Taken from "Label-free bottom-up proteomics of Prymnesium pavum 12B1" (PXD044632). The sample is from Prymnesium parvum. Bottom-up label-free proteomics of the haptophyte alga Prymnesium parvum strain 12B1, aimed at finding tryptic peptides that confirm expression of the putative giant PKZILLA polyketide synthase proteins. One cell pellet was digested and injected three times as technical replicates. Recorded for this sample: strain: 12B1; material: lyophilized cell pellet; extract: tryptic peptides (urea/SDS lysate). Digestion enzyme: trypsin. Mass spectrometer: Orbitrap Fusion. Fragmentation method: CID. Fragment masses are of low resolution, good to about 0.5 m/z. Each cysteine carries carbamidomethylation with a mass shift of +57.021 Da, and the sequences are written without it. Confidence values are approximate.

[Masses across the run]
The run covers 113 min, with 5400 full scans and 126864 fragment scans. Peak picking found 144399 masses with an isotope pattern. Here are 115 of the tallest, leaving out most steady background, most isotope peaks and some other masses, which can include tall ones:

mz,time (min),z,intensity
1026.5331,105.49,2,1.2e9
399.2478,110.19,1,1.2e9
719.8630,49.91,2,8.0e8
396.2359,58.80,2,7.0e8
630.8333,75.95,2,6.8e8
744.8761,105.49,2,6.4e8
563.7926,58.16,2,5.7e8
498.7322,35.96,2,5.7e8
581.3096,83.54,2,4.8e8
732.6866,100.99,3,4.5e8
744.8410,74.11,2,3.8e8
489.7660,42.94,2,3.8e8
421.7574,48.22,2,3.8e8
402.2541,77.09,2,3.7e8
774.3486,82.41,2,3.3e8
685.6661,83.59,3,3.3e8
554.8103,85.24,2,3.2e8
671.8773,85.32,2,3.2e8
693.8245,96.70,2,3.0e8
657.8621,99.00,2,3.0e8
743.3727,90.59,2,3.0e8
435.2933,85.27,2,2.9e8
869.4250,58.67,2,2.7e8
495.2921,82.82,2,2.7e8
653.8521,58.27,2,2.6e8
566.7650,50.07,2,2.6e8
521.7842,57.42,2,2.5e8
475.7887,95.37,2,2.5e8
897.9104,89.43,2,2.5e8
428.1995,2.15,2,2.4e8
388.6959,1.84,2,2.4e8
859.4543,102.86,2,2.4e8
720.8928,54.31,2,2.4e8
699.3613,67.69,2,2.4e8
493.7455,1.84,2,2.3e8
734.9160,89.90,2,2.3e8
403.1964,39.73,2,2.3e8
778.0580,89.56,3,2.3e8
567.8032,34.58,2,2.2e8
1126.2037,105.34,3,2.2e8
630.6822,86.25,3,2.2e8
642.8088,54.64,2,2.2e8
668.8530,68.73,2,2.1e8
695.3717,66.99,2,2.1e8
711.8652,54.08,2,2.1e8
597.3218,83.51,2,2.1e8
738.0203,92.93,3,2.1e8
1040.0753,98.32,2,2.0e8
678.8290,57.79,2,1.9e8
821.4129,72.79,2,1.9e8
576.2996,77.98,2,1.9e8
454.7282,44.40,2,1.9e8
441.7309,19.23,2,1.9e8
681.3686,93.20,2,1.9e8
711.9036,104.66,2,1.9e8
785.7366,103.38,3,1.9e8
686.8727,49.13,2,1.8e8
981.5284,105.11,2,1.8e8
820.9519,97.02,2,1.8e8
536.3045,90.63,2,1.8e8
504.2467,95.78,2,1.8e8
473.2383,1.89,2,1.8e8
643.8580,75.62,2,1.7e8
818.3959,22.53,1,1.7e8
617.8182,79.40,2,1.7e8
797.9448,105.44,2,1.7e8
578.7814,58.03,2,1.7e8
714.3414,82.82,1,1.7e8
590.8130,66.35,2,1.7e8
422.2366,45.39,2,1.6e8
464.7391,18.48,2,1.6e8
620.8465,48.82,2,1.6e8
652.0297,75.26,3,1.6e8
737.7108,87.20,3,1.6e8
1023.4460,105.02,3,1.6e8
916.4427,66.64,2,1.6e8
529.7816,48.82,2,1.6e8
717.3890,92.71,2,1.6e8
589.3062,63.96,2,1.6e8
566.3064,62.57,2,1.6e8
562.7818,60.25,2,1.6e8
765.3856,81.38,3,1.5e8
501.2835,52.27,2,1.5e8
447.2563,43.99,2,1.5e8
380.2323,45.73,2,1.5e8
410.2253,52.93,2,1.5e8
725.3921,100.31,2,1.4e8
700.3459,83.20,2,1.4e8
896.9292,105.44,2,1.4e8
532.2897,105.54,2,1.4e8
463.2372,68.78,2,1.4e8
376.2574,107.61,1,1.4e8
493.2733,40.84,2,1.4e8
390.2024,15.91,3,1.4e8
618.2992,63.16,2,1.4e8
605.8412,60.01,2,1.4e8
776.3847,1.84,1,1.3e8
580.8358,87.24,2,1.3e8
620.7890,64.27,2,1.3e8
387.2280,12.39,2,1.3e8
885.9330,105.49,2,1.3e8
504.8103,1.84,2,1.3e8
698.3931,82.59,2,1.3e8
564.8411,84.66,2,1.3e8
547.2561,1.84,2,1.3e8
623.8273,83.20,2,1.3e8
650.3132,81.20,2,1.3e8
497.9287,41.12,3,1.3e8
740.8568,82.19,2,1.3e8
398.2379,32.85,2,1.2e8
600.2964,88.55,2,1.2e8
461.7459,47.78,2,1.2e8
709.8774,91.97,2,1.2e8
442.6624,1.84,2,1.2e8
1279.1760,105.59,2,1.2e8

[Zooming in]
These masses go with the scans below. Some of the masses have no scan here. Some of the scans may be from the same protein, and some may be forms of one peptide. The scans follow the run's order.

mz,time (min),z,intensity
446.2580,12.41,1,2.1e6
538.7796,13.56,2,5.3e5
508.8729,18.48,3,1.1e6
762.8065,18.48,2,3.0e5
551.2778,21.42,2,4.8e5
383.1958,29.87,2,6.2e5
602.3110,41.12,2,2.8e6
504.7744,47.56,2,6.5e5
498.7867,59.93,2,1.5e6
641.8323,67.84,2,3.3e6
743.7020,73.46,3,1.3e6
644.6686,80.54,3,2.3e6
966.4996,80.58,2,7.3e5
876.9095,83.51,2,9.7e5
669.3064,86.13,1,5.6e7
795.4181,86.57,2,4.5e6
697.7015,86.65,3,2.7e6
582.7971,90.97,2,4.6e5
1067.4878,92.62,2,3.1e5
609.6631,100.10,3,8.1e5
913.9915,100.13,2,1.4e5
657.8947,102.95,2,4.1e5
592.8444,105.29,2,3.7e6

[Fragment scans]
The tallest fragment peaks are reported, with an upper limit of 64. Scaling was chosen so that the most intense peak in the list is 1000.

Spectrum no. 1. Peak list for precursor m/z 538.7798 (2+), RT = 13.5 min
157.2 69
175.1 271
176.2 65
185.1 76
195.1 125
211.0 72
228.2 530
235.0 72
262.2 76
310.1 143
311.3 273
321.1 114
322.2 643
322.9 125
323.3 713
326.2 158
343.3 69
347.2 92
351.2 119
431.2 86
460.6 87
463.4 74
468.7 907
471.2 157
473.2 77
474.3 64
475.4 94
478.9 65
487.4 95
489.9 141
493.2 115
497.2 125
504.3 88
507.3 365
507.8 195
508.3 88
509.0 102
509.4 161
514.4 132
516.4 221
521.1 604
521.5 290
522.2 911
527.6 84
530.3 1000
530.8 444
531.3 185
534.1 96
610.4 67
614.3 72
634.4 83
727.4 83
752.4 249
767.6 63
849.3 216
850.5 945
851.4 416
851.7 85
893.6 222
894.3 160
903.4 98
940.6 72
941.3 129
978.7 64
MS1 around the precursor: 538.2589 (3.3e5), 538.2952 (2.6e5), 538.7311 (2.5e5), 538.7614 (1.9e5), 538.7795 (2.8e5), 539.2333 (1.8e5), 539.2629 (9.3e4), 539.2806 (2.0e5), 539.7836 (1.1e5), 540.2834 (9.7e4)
First choice: no reliable match

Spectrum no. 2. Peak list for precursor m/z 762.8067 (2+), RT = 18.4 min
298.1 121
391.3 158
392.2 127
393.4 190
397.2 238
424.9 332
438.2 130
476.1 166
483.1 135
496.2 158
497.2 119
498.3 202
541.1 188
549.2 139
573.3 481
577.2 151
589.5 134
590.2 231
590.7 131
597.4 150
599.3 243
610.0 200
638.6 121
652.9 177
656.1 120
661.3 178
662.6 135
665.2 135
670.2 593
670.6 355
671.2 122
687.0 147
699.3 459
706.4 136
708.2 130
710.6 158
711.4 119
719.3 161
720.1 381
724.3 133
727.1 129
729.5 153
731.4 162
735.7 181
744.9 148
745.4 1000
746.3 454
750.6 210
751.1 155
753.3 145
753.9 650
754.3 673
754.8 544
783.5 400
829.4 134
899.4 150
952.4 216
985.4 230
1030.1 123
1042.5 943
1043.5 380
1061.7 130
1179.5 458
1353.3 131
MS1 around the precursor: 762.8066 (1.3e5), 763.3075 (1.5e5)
First choice: NACHGSDSAESYAR
ID confidence: 0.99
Other candidates: none close
Assignments: [(496.2, "y4"), (783.5, "y7"), (985.4, "y9"), (1042.5, "y10"), (1179.5, "y11"), (590.2, "y11^2+"), (670.2, "y12^2+"), (483.1, "b4"), (829.4, "b8"), (391.3, "y3-18"), (724.3, "b7-18"), (599.3, "a6"), (754.3, "precursor-18^2+"), (1043.5, "y10 iso1")]

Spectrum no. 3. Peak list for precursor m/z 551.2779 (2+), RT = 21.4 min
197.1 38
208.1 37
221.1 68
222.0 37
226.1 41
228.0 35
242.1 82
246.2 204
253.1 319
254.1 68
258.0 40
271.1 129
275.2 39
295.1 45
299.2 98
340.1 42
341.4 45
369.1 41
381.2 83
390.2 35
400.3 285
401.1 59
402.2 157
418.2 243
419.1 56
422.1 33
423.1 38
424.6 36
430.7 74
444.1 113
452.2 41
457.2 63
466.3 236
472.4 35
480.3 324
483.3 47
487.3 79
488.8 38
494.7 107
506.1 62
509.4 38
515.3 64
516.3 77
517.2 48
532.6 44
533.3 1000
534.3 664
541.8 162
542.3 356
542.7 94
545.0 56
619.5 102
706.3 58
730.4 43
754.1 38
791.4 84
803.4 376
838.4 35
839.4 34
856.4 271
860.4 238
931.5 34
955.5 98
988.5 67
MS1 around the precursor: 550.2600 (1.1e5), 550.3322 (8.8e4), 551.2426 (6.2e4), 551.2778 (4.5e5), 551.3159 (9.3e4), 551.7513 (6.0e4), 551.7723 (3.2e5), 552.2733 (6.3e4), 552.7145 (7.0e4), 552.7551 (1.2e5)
First choice: LGAGPSGSNDVK
ID confidence: 0.98
Other candidates: none close
Assignments: [(246.2, "y2"), (619.5, "y6"), (706.3, "y7"), (803.4, "y8"), (402.2, "y8^2+"), (860.4, "y9"), (430.7, "y9^2+"), (931.5, "y10"), (988.5, "y11"), (494.7, "y11^2+"), (242.1, "b3"), (299.2, "b4"), (483.3, "b6"), (856.4, "b10"), (955.5, "b11"), (838.4, "b10-18"), (271.1, "a4"), (466.3, "y10^2+ or b6-17"), (542.3, "precursor-18^2+")]

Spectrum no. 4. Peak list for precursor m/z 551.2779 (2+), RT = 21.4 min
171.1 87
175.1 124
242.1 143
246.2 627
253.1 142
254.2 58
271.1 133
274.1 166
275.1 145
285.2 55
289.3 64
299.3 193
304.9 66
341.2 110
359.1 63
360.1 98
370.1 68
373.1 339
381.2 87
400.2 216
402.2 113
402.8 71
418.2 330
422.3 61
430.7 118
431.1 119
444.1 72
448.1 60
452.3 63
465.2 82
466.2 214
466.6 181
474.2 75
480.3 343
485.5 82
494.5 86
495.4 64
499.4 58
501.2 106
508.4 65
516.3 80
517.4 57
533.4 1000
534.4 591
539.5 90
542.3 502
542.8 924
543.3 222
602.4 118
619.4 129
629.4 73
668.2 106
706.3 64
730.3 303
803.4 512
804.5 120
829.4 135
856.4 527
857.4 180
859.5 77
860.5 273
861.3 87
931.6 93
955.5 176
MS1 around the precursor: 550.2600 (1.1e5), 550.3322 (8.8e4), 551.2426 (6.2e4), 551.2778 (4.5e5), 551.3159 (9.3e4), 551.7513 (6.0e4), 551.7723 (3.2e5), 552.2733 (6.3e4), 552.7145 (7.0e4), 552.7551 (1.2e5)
The same precursor as scan 3 and at about the same time. Shared peaks include that scan's y2, y6, y7, y8, y8^2+, y9, y9^2+ and y10.
First choice: LGAGPSGSNDVK
ID confidence: 0.98
Other candidates: none close
Assignments: [(246.2, "y2"), (619.4, "y6"), (706.3, "y7"), (803.4, "y8"), (402.2, "y8^2+"), (860.5, "y9"), (430.7, "y9^2+"), (931.6, "y10"), (171.1, "b2"), (242.1, "b3"), (299.3, "b4"), (856.4, "b10"), (955.5, "b11"), (602.4, "y6-17"), (465.2, "b6-18"), (271.1, "a4"), (542.3, "precursor-18^2+"), (804.5, "y8 iso1"), (857.4, "b10 iso1"), (861.3, "y9 iso1")]

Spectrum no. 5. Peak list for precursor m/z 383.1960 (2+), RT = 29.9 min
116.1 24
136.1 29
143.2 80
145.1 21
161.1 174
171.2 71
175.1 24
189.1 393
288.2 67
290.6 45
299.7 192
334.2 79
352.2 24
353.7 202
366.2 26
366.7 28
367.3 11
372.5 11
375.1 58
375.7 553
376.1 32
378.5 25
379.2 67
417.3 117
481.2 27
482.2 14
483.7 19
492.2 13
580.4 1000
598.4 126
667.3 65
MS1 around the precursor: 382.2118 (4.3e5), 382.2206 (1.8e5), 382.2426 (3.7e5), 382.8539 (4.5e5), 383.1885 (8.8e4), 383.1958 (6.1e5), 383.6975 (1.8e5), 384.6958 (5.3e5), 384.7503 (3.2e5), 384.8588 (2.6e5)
First choice: [+42.0106]-FSGGSLR
ID confidence: 0.90
Other candidates: none close
Assignments: [(175.1, "y1"), (288.2, "y2"), (334.2, "b3")]

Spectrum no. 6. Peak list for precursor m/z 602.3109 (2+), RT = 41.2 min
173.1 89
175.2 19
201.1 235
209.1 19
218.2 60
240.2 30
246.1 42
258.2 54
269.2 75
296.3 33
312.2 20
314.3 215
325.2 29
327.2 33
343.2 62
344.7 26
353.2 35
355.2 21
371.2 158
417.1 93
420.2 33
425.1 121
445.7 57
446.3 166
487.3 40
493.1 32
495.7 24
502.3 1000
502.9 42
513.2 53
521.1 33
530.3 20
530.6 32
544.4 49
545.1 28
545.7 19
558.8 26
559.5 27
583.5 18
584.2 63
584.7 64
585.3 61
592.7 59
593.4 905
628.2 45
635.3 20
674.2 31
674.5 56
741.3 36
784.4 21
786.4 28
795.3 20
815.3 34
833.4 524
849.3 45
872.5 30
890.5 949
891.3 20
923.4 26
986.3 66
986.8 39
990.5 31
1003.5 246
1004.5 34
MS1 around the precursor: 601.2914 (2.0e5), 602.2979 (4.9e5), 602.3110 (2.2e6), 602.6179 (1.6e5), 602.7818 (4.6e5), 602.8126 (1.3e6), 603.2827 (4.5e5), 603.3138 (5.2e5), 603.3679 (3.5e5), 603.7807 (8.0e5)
First choice: SLLGPTNTSDAK
ID confidence: 0.99
Other candidates: none close
Assignments: [(218.2, "y2"), (420.2, "y4"), (833.4, "y8"), (417.1, "y8^2+"), (890.5, "y9"), (1003.5, "y10"), (502.3, "y10^2+"), (558.8, "y11^2+"), (201.1, "b2"), (314.3, "b3"), (371.2, "b4"), (784.4, "b8"), (815.3, "y8-18"), (872.5, "y9-18"), (296.3, "b3-18"), (353.2, "b4-18"), (173.1, "a2"), (343.2, "a4"), (593.4, "precursor-18^2+"), (891.3, "y9 iso1"), (1004.5, "y10 iso1")]

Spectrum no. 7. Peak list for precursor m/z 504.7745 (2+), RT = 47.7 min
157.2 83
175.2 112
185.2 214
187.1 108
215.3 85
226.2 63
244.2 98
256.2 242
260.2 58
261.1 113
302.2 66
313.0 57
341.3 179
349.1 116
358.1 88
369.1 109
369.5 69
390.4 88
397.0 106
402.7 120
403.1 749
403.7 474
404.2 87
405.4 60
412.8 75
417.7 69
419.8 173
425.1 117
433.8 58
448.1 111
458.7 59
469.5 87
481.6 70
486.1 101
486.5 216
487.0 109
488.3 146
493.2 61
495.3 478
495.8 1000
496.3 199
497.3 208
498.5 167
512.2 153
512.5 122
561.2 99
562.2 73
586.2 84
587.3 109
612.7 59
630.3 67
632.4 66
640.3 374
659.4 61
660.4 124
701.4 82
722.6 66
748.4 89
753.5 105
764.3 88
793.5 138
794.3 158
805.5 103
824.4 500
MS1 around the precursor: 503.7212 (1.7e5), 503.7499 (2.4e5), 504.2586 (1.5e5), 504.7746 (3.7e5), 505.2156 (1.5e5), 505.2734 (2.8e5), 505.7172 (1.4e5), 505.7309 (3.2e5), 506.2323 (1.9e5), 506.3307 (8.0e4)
First choice: LAALQYSSR
ID confidence: 0.99
Other candidates: none close
Assignments: [(175.2, "y1"), (349.1, "y3"), (512.2, "y4"), (640.3, "y5"), (753.5, "y6"), (824.4, "y7"), (412.8, "y7^2+"), (185.2, "b2"), (256.2, "b3"), (497.3, "b5"), (660.4, "b6"), (244.2, "y2-18"), (403.7, "y7-18^2+"), (341.3, "a4"), (632.4, "a6"), (157.2, "a2 or y1-18"), (495.8, "precursor-18^2+")]

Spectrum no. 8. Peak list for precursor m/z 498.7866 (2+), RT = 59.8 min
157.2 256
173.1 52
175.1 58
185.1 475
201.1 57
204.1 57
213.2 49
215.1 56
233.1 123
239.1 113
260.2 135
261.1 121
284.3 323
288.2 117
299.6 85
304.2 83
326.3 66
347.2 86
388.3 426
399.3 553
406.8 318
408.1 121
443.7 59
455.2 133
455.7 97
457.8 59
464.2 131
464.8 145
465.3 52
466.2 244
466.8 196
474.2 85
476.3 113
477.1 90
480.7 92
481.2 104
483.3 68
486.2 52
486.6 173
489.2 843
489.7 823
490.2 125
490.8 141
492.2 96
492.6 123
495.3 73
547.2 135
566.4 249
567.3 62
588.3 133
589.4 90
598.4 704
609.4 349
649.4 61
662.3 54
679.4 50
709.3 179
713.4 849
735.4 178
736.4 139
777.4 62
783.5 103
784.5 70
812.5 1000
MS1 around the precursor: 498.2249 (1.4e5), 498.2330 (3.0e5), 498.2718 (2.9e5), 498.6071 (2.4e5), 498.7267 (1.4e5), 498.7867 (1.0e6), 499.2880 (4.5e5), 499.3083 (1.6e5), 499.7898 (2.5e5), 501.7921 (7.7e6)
First choice: ALVDPIPSGK
ID confidence: 0.99
Other candidates: none close
Assignments: [(204.1, "y2"), (388.3, "y4"), (598.4, "y6"), (713.4, "y7"), (812.5, "y8"), (406.8, "y8^2+"), (185.1, "b2"), (284.3, "b3"), (399.3, "b4"), (609.4, "b6"), (483.3, "y5-18"), (157.2, "a2"), (489.7, "precursor-18^2+")]

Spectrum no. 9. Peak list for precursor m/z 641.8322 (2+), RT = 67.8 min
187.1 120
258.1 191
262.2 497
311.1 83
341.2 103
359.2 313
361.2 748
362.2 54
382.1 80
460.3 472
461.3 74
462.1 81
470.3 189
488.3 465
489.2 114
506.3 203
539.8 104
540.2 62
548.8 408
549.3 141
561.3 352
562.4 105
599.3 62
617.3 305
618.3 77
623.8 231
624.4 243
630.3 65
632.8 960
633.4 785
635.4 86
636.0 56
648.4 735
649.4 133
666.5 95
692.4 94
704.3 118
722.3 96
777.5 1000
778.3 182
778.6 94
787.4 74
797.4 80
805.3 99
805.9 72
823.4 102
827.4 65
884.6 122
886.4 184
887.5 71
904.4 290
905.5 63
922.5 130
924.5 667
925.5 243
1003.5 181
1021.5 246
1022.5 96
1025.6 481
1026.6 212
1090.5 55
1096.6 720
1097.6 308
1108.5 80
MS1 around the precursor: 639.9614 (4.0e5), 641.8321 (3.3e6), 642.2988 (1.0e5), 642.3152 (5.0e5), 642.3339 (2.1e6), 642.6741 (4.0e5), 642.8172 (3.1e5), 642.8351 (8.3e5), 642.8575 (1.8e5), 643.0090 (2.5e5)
First choice: SVATFESTVVSR
ID confidence: 0.99
Other candidates: none close
Assignments: [(262.2, "y2"), (361.2, "y3"), (460.3, "y4"), (561.3, "y5"), (648.4, "y6"), (777.5, "y7"), (924.5, "y8"), (1025.6, "y9"), (1096.6, "y10"), (548.8, "y10^2+"), (187.1, "b2"), (258.1, "b3"), (359.2, "b4"), (506.3, "b5"), (635.4, "b6"), (722.3, "b7"), (823.4, "b8"), (922.5, "b9"), (1021.5, "b10"), (1108.5, "b11"), (630.3, "y6-18"), (341.2, "b4-18"), (488.3, "b5-18"), (617.3, "b6-18"), (704.3, "b7-18"), (805.3, "b8-18"), (904.4, "b9-18"), (1003.5, "b10-18"), (1090.5, "b11-18"), (632.8, "precursor-18^2+"), (362.2, "y3 iso1"), (461.3, "y4 iso1"), (489.2, "b5-18 iso1"), (562.4, "y5 iso1"), (618.3, "b6-18 iso1"), (649.4, "y6 iso1"), (778.3, "y7 iso1"), (905.5, "b9-18 iso1"), (925.5, "y8 iso1"), (1022.5, "b10 iso1"), (1026.6, "y9 iso1"), (1097.6, "y10 iso1")]

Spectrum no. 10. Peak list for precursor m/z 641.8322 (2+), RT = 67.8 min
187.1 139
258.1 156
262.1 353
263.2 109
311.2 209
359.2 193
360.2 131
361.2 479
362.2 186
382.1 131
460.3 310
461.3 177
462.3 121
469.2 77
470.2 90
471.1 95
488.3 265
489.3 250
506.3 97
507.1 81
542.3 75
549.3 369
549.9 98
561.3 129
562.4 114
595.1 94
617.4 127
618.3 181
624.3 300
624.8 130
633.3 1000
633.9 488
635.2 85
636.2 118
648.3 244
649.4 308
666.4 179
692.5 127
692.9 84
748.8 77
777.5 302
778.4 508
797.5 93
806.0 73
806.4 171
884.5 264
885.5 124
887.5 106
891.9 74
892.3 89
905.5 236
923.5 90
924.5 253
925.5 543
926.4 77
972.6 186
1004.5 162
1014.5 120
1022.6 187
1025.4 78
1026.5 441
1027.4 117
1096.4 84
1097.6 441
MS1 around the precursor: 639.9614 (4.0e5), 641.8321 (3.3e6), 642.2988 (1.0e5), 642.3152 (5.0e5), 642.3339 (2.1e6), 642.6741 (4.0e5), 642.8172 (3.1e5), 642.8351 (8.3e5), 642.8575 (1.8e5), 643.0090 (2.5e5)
Same precursor as scan 9 and at about the same time. Recurring here: scan 9's y3, y4, y5, y6, y7, y8, y9 and y10.
First choice: SVATFESTVVSR
ID confidence: 0.99
Other candidates: none close
Assignments: [(262.1, "y2"), (361.2, "y3"), (460.3, "y4"), (561.3, "y5"), (648.3, "y6"), (777.5, "y7"), (924.5, "y8"), (1025.4, "y9"), (1096.4, "y10"), (187.1, "b2"), (258.1, "b3"), (359.2, "b4"), (506.3, "b5"), (635.2, "b6"), (488.3, "b5-18"), (617.4, "b6-18"), (633.3, "precursor-18^2+")]

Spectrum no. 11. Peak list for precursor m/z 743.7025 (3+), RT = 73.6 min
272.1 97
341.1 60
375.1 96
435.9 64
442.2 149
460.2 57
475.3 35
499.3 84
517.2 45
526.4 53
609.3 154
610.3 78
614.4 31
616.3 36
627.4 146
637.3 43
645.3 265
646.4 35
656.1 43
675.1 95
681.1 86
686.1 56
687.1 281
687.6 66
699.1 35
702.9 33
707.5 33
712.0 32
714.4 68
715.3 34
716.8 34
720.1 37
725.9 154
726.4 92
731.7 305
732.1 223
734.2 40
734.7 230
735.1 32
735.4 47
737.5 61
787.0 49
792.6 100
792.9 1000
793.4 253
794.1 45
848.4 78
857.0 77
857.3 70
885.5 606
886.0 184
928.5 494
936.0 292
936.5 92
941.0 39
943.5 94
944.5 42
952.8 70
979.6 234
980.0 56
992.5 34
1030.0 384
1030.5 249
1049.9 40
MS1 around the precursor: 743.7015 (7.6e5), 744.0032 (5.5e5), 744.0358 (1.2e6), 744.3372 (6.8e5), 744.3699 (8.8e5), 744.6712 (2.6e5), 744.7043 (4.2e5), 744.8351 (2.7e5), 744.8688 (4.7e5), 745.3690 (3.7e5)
First choice: AVTSTGQPPEEFDVGPLDNKK
ID confidence: 0.90
Other candidates: none close
Assignments: [(714.4, "y6"), (792.9, "y14^2+"), (857.0, "y15^2+"), (885.5, "y16^2+"), (936.0, "y17^2+"), (979.6, "y18^2+"), (1030.0, "y19^2+"), (272.1, "b3"), (460.2, "b5"), (517.2, "b6"), (645.3, "b7"), (442.2, "b5-18"), (499.3, "b6-18"), (627.4, "b7-18"), (687.1, "y12-18^2+ or y19^3+"), (646.4, "b7 iso1"), (715.3, "y6 iso1")]

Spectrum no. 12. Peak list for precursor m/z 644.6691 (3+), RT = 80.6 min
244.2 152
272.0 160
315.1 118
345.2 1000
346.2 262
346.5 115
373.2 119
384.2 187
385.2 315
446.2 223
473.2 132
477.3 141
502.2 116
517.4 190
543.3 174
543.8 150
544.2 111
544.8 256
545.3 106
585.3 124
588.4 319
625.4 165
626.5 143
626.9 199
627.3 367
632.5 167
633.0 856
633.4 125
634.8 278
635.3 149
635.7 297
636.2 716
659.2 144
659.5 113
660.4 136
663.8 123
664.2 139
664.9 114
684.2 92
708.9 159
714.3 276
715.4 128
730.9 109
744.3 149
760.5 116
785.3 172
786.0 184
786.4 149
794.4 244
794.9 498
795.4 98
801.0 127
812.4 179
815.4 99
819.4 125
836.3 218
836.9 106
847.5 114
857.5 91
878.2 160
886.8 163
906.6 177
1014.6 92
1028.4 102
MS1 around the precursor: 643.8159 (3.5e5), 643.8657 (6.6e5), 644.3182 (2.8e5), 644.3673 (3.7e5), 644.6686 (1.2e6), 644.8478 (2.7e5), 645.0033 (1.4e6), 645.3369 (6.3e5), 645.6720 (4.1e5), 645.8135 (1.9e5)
First choice: AAATSAAVAAASAASTAAATTPK
ID confidence: 0.99
Other candidates: none close
Assignments: [(244.2, "y2"), (345.2, "y3"), (446.2, "y4"), (517.4, "y5"), (588.4, "y6"), (659.2, "y7"), (760.5, "y8"), (847.5, "y9"), (315.1, "b4"), (473.2, "b6"), (714.3, "b9"), (1014.6, "b13"), (543.3, "b14^2+"), (794.4, "b20^2+"), (384.2, "b5-18"), (715.4, "b9 iso1")]

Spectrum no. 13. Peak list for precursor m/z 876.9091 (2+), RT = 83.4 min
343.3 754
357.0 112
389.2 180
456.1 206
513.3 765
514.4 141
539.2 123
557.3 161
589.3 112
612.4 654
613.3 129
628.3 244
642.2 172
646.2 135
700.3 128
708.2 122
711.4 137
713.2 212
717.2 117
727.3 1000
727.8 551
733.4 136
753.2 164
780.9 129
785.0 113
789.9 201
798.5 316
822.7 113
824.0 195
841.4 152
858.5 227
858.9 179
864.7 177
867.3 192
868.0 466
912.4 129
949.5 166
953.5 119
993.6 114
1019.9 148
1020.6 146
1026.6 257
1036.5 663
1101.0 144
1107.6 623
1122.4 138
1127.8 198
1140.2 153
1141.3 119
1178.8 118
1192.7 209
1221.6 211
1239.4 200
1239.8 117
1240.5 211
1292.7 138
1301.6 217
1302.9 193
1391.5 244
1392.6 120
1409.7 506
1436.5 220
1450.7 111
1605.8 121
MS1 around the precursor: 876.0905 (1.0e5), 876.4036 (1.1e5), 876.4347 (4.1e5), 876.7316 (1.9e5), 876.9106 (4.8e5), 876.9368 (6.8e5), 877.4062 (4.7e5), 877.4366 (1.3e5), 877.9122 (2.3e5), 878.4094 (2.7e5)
First choice: SSQGTNAASSEWMVLGK
ID confidence: 0.99
Other candidates: none close
Assignments: [(733.4, "y6"), (949.5, "y8"), (1036.5, "y9"), (1107.6, "y10"), (1178.8, "y11"), (1292.7, "y12"), (1450.7, "y14"), (789.9, "y15^2+"), (646.2, "b7"), (717.2, "b8"), (1020.6, "b11"), (1436.5, "b14"), (343.3, "b4-17"), (557.3, "b6-18"), (628.3, "b7-18"), (700.3, "b8-17"), (868.0, "precursor-18^2+")]

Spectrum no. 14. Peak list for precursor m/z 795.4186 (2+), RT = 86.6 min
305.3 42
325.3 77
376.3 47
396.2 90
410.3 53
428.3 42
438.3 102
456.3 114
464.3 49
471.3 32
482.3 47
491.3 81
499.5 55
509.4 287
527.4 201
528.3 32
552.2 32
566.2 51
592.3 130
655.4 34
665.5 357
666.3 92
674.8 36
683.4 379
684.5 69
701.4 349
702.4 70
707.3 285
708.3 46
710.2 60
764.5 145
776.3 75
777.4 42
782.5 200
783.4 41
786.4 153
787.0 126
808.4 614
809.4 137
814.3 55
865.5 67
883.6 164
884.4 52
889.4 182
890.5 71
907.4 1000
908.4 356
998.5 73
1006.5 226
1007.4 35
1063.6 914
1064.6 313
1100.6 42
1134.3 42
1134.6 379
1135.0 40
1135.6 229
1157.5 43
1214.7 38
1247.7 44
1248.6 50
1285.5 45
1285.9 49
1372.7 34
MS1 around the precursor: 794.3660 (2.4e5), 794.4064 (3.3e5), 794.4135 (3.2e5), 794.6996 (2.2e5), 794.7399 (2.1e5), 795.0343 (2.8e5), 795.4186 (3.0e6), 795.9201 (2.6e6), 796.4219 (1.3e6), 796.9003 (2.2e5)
First choice: AGLTLAGVVTDTDASAK
ID confidence: 0.99
Other candidates: none close
Assignments: [(305.3, "y3"), (376.3, "y4"), (491.3, "y5"), (592.3, "y6"), (707.3, "y7"), (808.4, "y8"), (907.4, "y9"), (1006.5, "y10"), (1063.6, "y11"), (1134.6, "y12"), (1247.7, "y13"), (456.3, "b5"), (527.4, "b6"), (683.4, "b8"), (782.5, "b9"), (883.6, "b10"), (998.5, "b11"), (1214.7, "b13"), (1372.7, "b15"), (889.4, "y9-18"), (325.3, "b4-18"), (438.3, "b5-18"), (509.4, "b6-18"), (665.5, "b8-18"), (764.5, "b9-18"), (865.5, "b10-18"), (428.3, "a5"), (499.5, "a6"), (655.4, "a8"), (786.4, "precursor-18^2+"), (528.3, "b6 iso1"), (666.3, "b8-18 iso1"), (684.5, "b8 iso1"), (708.3, "y7 iso1"), (783.4, "b9 iso1"), (809.4, "y8 iso1"), (884.4, "b10 iso1"), (908.4, "y9 iso1"), (1007.4, "y10 iso1"), (1064.6, "y11 iso1")]

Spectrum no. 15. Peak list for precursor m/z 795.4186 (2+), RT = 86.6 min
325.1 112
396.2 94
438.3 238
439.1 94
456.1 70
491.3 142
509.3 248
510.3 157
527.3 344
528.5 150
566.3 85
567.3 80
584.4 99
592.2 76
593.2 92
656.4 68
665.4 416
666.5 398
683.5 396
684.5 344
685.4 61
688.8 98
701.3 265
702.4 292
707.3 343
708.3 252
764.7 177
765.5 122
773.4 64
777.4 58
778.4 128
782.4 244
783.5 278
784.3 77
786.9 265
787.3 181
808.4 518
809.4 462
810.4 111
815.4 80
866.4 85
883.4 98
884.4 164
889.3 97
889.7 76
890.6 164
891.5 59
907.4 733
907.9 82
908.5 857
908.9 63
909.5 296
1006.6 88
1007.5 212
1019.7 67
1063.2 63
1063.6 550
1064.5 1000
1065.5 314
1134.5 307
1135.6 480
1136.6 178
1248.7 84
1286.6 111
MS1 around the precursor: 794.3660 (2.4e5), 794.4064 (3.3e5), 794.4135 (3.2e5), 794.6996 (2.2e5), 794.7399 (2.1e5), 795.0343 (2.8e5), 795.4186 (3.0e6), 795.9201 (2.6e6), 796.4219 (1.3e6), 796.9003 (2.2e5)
Same precursor as scan 14 and at about the same time. The peaks in common include that scan's y5, y6, y7, y8, y9, y10, y11 and y12.
First choice: AGLTLAGVVTDTDASAK
ID confidence: 0.99
Other candidates: none close
Assignments: [(491.3, "y5"), (592.2, "y6"), (707.3, "y7"), (808.4, "y8"), (907.4, "y9"), (1006.6, "y10"), (1063.6, "y11"), (1134.5, "y12"), (527.3, "b6"), (584.4, "b7"), (683.5, "b8"), (782.4, "b9"), (883.4, "b10"), (325.1, "b4-18"), (438.3, "b5-18"), (509.3, "b6-18"), (566.3, "b7-18"), (665.4, "b8-18"), (439.1, "b5-18 iso1"), (528.5, "b6 iso1")]

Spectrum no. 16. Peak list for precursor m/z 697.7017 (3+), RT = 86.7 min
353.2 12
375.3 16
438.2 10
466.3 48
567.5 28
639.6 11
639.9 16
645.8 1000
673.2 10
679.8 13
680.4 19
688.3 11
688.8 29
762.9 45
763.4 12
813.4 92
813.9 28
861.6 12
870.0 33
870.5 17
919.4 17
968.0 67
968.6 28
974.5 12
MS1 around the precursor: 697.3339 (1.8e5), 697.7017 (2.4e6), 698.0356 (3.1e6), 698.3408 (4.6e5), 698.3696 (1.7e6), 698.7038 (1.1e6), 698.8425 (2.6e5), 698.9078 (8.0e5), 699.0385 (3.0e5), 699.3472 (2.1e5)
First choice: GVPVLTMPTTGHGEQLLNAR
ID confidence: 0.90
Other candidates: none close
Assignments: [(762.9, "y14^2+"), (813.4, "y15^2+"), (870.0, "y16^2+"), (968.0, "y18^2+"), (645.8, "y18^3+"), (466.3, "b5"), (567.5, "b6")]

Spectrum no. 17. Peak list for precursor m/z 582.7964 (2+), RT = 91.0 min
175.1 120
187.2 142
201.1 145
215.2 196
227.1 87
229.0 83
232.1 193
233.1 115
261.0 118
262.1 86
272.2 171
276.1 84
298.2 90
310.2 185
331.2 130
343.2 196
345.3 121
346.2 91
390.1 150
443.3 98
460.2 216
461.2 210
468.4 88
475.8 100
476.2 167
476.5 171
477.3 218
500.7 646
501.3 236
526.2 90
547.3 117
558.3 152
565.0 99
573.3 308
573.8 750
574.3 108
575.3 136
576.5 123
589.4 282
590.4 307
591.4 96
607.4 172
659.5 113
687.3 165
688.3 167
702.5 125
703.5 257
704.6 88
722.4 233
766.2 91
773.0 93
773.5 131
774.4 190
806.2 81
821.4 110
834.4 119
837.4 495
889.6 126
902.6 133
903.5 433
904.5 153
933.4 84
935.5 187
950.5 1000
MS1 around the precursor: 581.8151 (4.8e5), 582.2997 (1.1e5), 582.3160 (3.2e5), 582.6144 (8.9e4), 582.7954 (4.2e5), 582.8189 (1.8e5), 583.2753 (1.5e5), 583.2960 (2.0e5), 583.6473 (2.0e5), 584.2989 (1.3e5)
First choice: LTLDDFEVGR
ID confidence: 0.99
Other candidates: none close
Assignments: [(175.1, "y1"), (232.1, "y2"), (331.2, "y3"), (460.2, "y4"), (607.4, "y5"), (722.4, "y6"), (837.4, "y7"), (950.5, "y8"), (475.8, "y8^2+"), (215.2, "b2"), (443.3, "b4"), (558.3, "b5"), (834.4, "b7"), (310.2, "b3-18"), (687.3, "b6-18"), (187.2, "a2"), (933.4, "b8 or y8-17"), (573.8, "precursor-18^2+")]

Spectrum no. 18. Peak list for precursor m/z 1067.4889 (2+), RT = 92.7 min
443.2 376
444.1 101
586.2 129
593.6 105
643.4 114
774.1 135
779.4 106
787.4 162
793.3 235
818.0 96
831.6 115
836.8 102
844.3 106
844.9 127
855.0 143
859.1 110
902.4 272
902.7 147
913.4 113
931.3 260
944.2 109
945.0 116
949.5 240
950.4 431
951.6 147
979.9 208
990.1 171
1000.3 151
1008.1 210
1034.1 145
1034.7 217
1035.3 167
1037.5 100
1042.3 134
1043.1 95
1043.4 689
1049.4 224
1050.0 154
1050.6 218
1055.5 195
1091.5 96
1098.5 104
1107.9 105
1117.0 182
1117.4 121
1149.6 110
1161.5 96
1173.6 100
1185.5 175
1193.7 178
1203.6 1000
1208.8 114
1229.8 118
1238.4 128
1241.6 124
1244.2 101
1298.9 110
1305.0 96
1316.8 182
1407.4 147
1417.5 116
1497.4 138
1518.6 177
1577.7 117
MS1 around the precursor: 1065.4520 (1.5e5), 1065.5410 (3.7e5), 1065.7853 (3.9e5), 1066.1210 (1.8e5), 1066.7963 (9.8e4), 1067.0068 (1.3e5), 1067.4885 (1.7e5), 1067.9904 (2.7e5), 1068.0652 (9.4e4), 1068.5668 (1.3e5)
First choice: AADGGGQNFICPDGMGALVQR
ID confidence: 0.90
Other candidates: none close
Assignments: [(586.2, "y5"), (643.4, "y6"), (831.6, "y8"), (1043.4, "y10"), (1203.6, "y11"), (1577.7, "y14"), (931.3, "b10"), (1091.5, "b11"), (913.4, "b10-18")]

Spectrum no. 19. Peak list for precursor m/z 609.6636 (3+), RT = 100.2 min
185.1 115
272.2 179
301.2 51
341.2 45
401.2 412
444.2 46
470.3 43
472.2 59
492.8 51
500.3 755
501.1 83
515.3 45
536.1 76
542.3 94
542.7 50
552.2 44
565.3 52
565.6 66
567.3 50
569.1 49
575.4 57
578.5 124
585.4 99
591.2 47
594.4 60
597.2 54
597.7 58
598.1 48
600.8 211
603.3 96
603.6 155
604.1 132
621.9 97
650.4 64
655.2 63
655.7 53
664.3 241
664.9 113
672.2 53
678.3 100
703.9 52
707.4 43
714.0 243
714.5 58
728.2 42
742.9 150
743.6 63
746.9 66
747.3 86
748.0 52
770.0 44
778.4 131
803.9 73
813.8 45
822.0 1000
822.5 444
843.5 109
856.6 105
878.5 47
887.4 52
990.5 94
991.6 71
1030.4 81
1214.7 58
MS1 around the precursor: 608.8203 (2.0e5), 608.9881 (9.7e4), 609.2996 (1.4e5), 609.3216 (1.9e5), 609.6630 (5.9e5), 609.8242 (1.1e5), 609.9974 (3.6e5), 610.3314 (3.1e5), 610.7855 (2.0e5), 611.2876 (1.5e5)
First choice: ALSAELSALKDDLVEPR
ID confidence: 0.99
Other candidates: none close
Assignments: [(401.2, "y3"), (500.3, "y4"), (843.5, "y7"), (578.5, "y10^2+"), (621.9, "y11^2+"), (678.3, "y12^2+"), (742.9, "y13^2+"), (822.0, "y15^2+"), (878.5, "y16^2+"), (185.1, "b2"), (472.2, "b5"), (585.4, "b6"), (672.2, "b7"), (856.6, "b9"), (492.8, "b10^2+"), (1214.7, "b12"), (664.3, "b13^2+"), (714.0, "b14^2+"), (567.3, "b6-18"), (444.2, "a5"), (272.2, "y2 or b3"), (778.4, "y14^2+ or b15^2+"), (603.6, "precursor-18^3+"), (501.1, "y4 iso1")]

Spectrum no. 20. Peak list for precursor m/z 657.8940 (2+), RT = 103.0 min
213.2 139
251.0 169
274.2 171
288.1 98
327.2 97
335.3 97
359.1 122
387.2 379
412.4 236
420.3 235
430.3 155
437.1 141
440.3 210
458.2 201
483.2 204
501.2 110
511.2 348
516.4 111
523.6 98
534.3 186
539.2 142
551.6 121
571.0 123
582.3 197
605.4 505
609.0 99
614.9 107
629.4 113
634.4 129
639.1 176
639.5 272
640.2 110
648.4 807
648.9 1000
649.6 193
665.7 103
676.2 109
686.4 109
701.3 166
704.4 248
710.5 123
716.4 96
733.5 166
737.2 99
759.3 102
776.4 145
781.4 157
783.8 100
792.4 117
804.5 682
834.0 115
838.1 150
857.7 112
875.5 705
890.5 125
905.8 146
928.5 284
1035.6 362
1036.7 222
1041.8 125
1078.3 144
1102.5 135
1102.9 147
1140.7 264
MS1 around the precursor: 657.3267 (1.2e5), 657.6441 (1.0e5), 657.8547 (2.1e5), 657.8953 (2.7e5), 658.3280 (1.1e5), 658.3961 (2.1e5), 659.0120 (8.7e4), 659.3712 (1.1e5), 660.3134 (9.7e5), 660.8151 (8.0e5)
First choice: IVNIAAQFALVR
ID confidence: 0.99
Other candidates: none close
Assignments: [(274.2, "y2"), (387.2, "y3"), (458.2, "y4"), (605.4, "y5"), (733.5, "y6"), (804.5, "y7"), (875.5, "y8"), (1102.5, "y10"), (213.2, "b2"), (327.2, "b3"), (440.3, "b4"), (511.2, "b5"), (582.3, "b6"), (710.5, "b7"), (857.7, "b8"), (928.5, "b9"), (1140.7, "b11"), (716.4, "y6-17"), (648.9, "precursor-18^2+")]

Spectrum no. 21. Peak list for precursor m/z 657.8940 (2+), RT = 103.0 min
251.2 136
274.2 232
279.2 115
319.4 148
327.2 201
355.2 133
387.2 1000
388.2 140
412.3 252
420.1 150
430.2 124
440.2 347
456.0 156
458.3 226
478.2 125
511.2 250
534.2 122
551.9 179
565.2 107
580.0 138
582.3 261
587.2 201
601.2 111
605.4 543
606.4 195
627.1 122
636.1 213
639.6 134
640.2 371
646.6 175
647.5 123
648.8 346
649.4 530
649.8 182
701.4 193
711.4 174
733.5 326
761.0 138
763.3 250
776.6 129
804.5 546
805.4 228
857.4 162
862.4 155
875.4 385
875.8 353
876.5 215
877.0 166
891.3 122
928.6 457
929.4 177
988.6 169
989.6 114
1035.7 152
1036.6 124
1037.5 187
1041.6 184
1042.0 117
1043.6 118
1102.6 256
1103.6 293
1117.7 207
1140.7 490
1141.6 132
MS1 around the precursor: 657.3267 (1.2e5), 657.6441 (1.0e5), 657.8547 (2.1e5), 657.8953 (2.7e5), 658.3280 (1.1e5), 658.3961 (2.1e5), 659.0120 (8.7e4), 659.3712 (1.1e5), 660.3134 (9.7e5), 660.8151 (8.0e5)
The same precursor as scan 20 and at about the same time. Recurring here: scan 20's y2, y3, y4, y5, y6, y7, y8 and y10.
First choice: IVNIAAQFALVR
ID confidence: 0.99
Other candidates: none close
Assignments: [(274.2, "y2"), (387.2, "y3"), (458.3, "y4"), (605.4, "y5"), (733.5, "y6"), (804.5, "y7"), (875.4, "y8"), (988.6, "y9"), (1102.6, "y10"), (551.9, "y10^2+"), (327.2, "b3"), (440.2, "b4"), (511.2, "b5"), (582.3, "b6"), (857.4, "b8"), (928.6, "b9"), (1041.6, "b10"), (1140.7, "b11"), (412.3, "a4"), (648.8, "precursor-18^2+"), (388.2, "y3 iso1"), (606.4, "y5 iso1"), (805.4, "y7 iso1"), (929.4, "b9 iso1"), (989.6, "y9 iso1"), (1141.6, "b11 iso1")]

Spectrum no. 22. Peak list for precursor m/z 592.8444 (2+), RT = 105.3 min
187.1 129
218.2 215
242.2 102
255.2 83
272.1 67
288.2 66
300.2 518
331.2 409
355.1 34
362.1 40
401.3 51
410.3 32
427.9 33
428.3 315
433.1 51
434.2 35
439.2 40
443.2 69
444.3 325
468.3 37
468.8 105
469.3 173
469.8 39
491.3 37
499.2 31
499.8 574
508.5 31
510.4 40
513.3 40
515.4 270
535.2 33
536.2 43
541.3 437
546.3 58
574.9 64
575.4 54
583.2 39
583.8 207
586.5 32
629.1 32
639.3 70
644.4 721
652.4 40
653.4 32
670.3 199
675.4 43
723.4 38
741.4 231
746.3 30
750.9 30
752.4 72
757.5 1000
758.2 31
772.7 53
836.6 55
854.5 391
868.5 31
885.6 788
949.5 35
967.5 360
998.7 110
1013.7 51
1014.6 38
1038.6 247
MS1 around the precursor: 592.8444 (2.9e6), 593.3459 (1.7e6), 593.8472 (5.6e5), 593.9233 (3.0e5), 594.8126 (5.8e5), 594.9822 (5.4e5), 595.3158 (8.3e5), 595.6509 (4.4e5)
First choice: DALQLEALLAK
ID confidence: 0.99
Other candidates: none close
Assignments: [(218.2, "y2"), (331.2, "y3"), (444.3, "y4"), (515.4, "y5"), (644.4, "y6"), (757.5, "y7"), (885.6, "y8"), (998.7, "y9"), (499.8, "y9^2+"), (187.1, "b2"), (300.2, "b3"), (428.3, "b4"), (541.3, "b5"), (670.3, "b6"), (741.4, "b7"), (854.5, "b8"), (967.5, "b9"), (1038.6, "b10"), (868.5, "y8-17"), (410.3, "b4-18"), (652.4, "b6-18"), (723.4, "b7-18"), (836.6, "b8-18"), (949.5, "b9-18"), (272.1, "a3"), (513.3, "a5"), (583.8, "precursor-18^2+")]

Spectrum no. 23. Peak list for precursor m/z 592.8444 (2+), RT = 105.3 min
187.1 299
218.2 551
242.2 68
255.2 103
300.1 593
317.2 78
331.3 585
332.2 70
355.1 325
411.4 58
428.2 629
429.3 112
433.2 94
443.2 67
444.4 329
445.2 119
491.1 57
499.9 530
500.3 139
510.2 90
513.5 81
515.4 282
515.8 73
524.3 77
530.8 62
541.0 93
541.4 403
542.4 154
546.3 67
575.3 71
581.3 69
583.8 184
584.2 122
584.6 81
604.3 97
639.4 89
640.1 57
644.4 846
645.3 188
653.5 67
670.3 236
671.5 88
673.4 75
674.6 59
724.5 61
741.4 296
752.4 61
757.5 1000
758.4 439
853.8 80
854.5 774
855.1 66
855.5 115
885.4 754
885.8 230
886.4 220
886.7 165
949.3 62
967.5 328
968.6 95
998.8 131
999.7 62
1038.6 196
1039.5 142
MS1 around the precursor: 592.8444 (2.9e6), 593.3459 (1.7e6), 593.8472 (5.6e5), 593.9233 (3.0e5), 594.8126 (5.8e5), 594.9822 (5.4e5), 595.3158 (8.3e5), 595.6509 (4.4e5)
The same precursor as scan 22 and at about the same time. Shared peaks include that scan's y2, y3, y4, y5, y6, y7, y8 and y9^2+.
First choice: DALQLEALLAK
ID confidence: 0.99
Other candidates: none close
Assignments: [(218.2, "y2"), (331.3, "y3"), (444.4, "y4"), (515.4, "y5"), (644.4, "y6"), (757.5, "y7"), (885.4, "y8"), (443.2, "y8^2+"), (499.9, "y9^2+"), (187.1, "b2"), (300.1, "b3"), (428.2, "b4"), (541.4, "b5"), (670.3, "b6"), (741.4, "b7"), (854.5, "b8"), (967.5, "b9"), (1038.6, "b10"), (524.3, "b5-17"), (653.5, "b6-17"), (724.5, "b7-17"), (583.8, "precursor-18^2+"), (429.3, "b4 iso1"), (445.2, "y4 iso1"), (542.4, "b5 iso1"), (645.3, "y6 iso1"), (758.4, "y7 iso1"), (968.6, "b9 iso1"), (1039.5, "b10 iso1")]

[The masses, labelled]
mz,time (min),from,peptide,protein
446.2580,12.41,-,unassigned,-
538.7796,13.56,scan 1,unassigned,-
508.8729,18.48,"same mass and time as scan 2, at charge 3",NACHGSDSAESYAR,Nucleoside diphosphate kinase-like domain-containing protein (A0AB34ISE4)
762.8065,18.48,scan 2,NACHGSDSAESYAR,Nucleoside diphosphate kinase-like domain-containing protein (A0AB34ISE4)
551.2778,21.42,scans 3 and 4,LGAGPSGSNDVK,Protein kinase domain-containing protein (A0AB34JXE1)
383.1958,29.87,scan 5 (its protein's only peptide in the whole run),[+42.0106]-FSGGSLR,HNH nuclease domain-containing protein (A0AB34IH73) (rests on one peptide)
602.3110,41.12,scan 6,SLLGPTNTSDAK,Nucleoside diphosphate kinase-like domain-containing protein (A0AB34ISE4)
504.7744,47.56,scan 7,LAALQYSSR,Amine oxidase domain-containing protein (A0AB34JMX2)
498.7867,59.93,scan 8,ALVDPIPSGK,Nucleoside diphosphate kinase-like domain-containing protein (A0AB34ISE4)
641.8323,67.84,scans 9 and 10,SVATFESTVVSR,Monogalactosyldiacylglycerol synthase (A0AB34KE45)
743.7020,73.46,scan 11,AVTSTGQPPEEFDVGPLDNKK,Monogalactosyldiacylglycerol synthase (A0AB34KE45)
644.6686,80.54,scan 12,AAATSAAVAAASAASTAAATTPK,Monogalactosyldiacylglycerol synthase (A0AB34KE45)
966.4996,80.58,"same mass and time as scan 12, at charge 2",AAATSAAVAAASAASTAAATTPK,Monogalactosyldiacylglycerol synthase (A0AB34KE45)
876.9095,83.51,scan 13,SSQGTNAASSEWMVLGK,Nucleoside diphosphate kinase-like domain-containing protein (A0AB34ISE4)
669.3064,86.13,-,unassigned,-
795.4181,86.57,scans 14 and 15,AGLTLAGVVTDTDASAK,Monogalactosyldiacylglycerol synthase (A0AB34KE45)
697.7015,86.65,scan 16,GVPVLTMPTTGHGEQLLNAR,Monogalactosyldiacylglycerol synthase (A0AB34KE45)
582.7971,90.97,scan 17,LTLDDFEVGR,Protein kinase domain-containing protein (A0AB34JXE1)
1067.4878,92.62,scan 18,AADGGGQNFICPDGMGALVQR,Amine oxidase domain-containing protein (A0AB34JMX2)
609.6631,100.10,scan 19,ALSAELSALKDDLVEPR,GST N-terminal domain-containing protein (A0AB34J9U6)
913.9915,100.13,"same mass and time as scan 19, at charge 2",ALSAELSALKDDLVEPR,GST N-terminal domain-containing protein (A0AB34J9U6)
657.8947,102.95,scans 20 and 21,IVNIAAQFALVR,Monogalactosyldiacylglycerol synthase (A0AB34KE45)
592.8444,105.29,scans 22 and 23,DALQLEALLAK,Monogalactosyldiacylglycerol synthase (A0AB34KE45)

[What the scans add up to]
- Scans 2, 6, 8 and 13: 4 peptides of Nucleoside diphosphate kinase-like domain-containing protein (AB1Y20_010493, A0AB34ISE4). These scans cover residues 353-364, 382-395, 644-660 and 769-778 of its 827 residues.
- Scans 3, 4 and 17: 2 peptides of Protein kinase domain-containing protein (AB1Y20_020450, A0AB34JXE1). These scans cover residues 130-139 and 375-386 of its 518 residues.
- Scans 7 and 18: 2 peptides of Amine oxidase domain-containing protein (AB1Y20_021682, A0AB34JMX2). These scans cover residues 100-120 and 194-202 of its 376 residues.
- Scans 9, 10, 11, 12, 14, 15, 16, 20, 21, 22 and 23: 7 peptides of Monogalactosyldiacylglycerol synthase (AB1Y20_001739, A0AB34KE45). These scans cover residues 26-46, 72-88, 176-187, 258-268, 337-356, 408-419 and 435-457 of its 485 residues.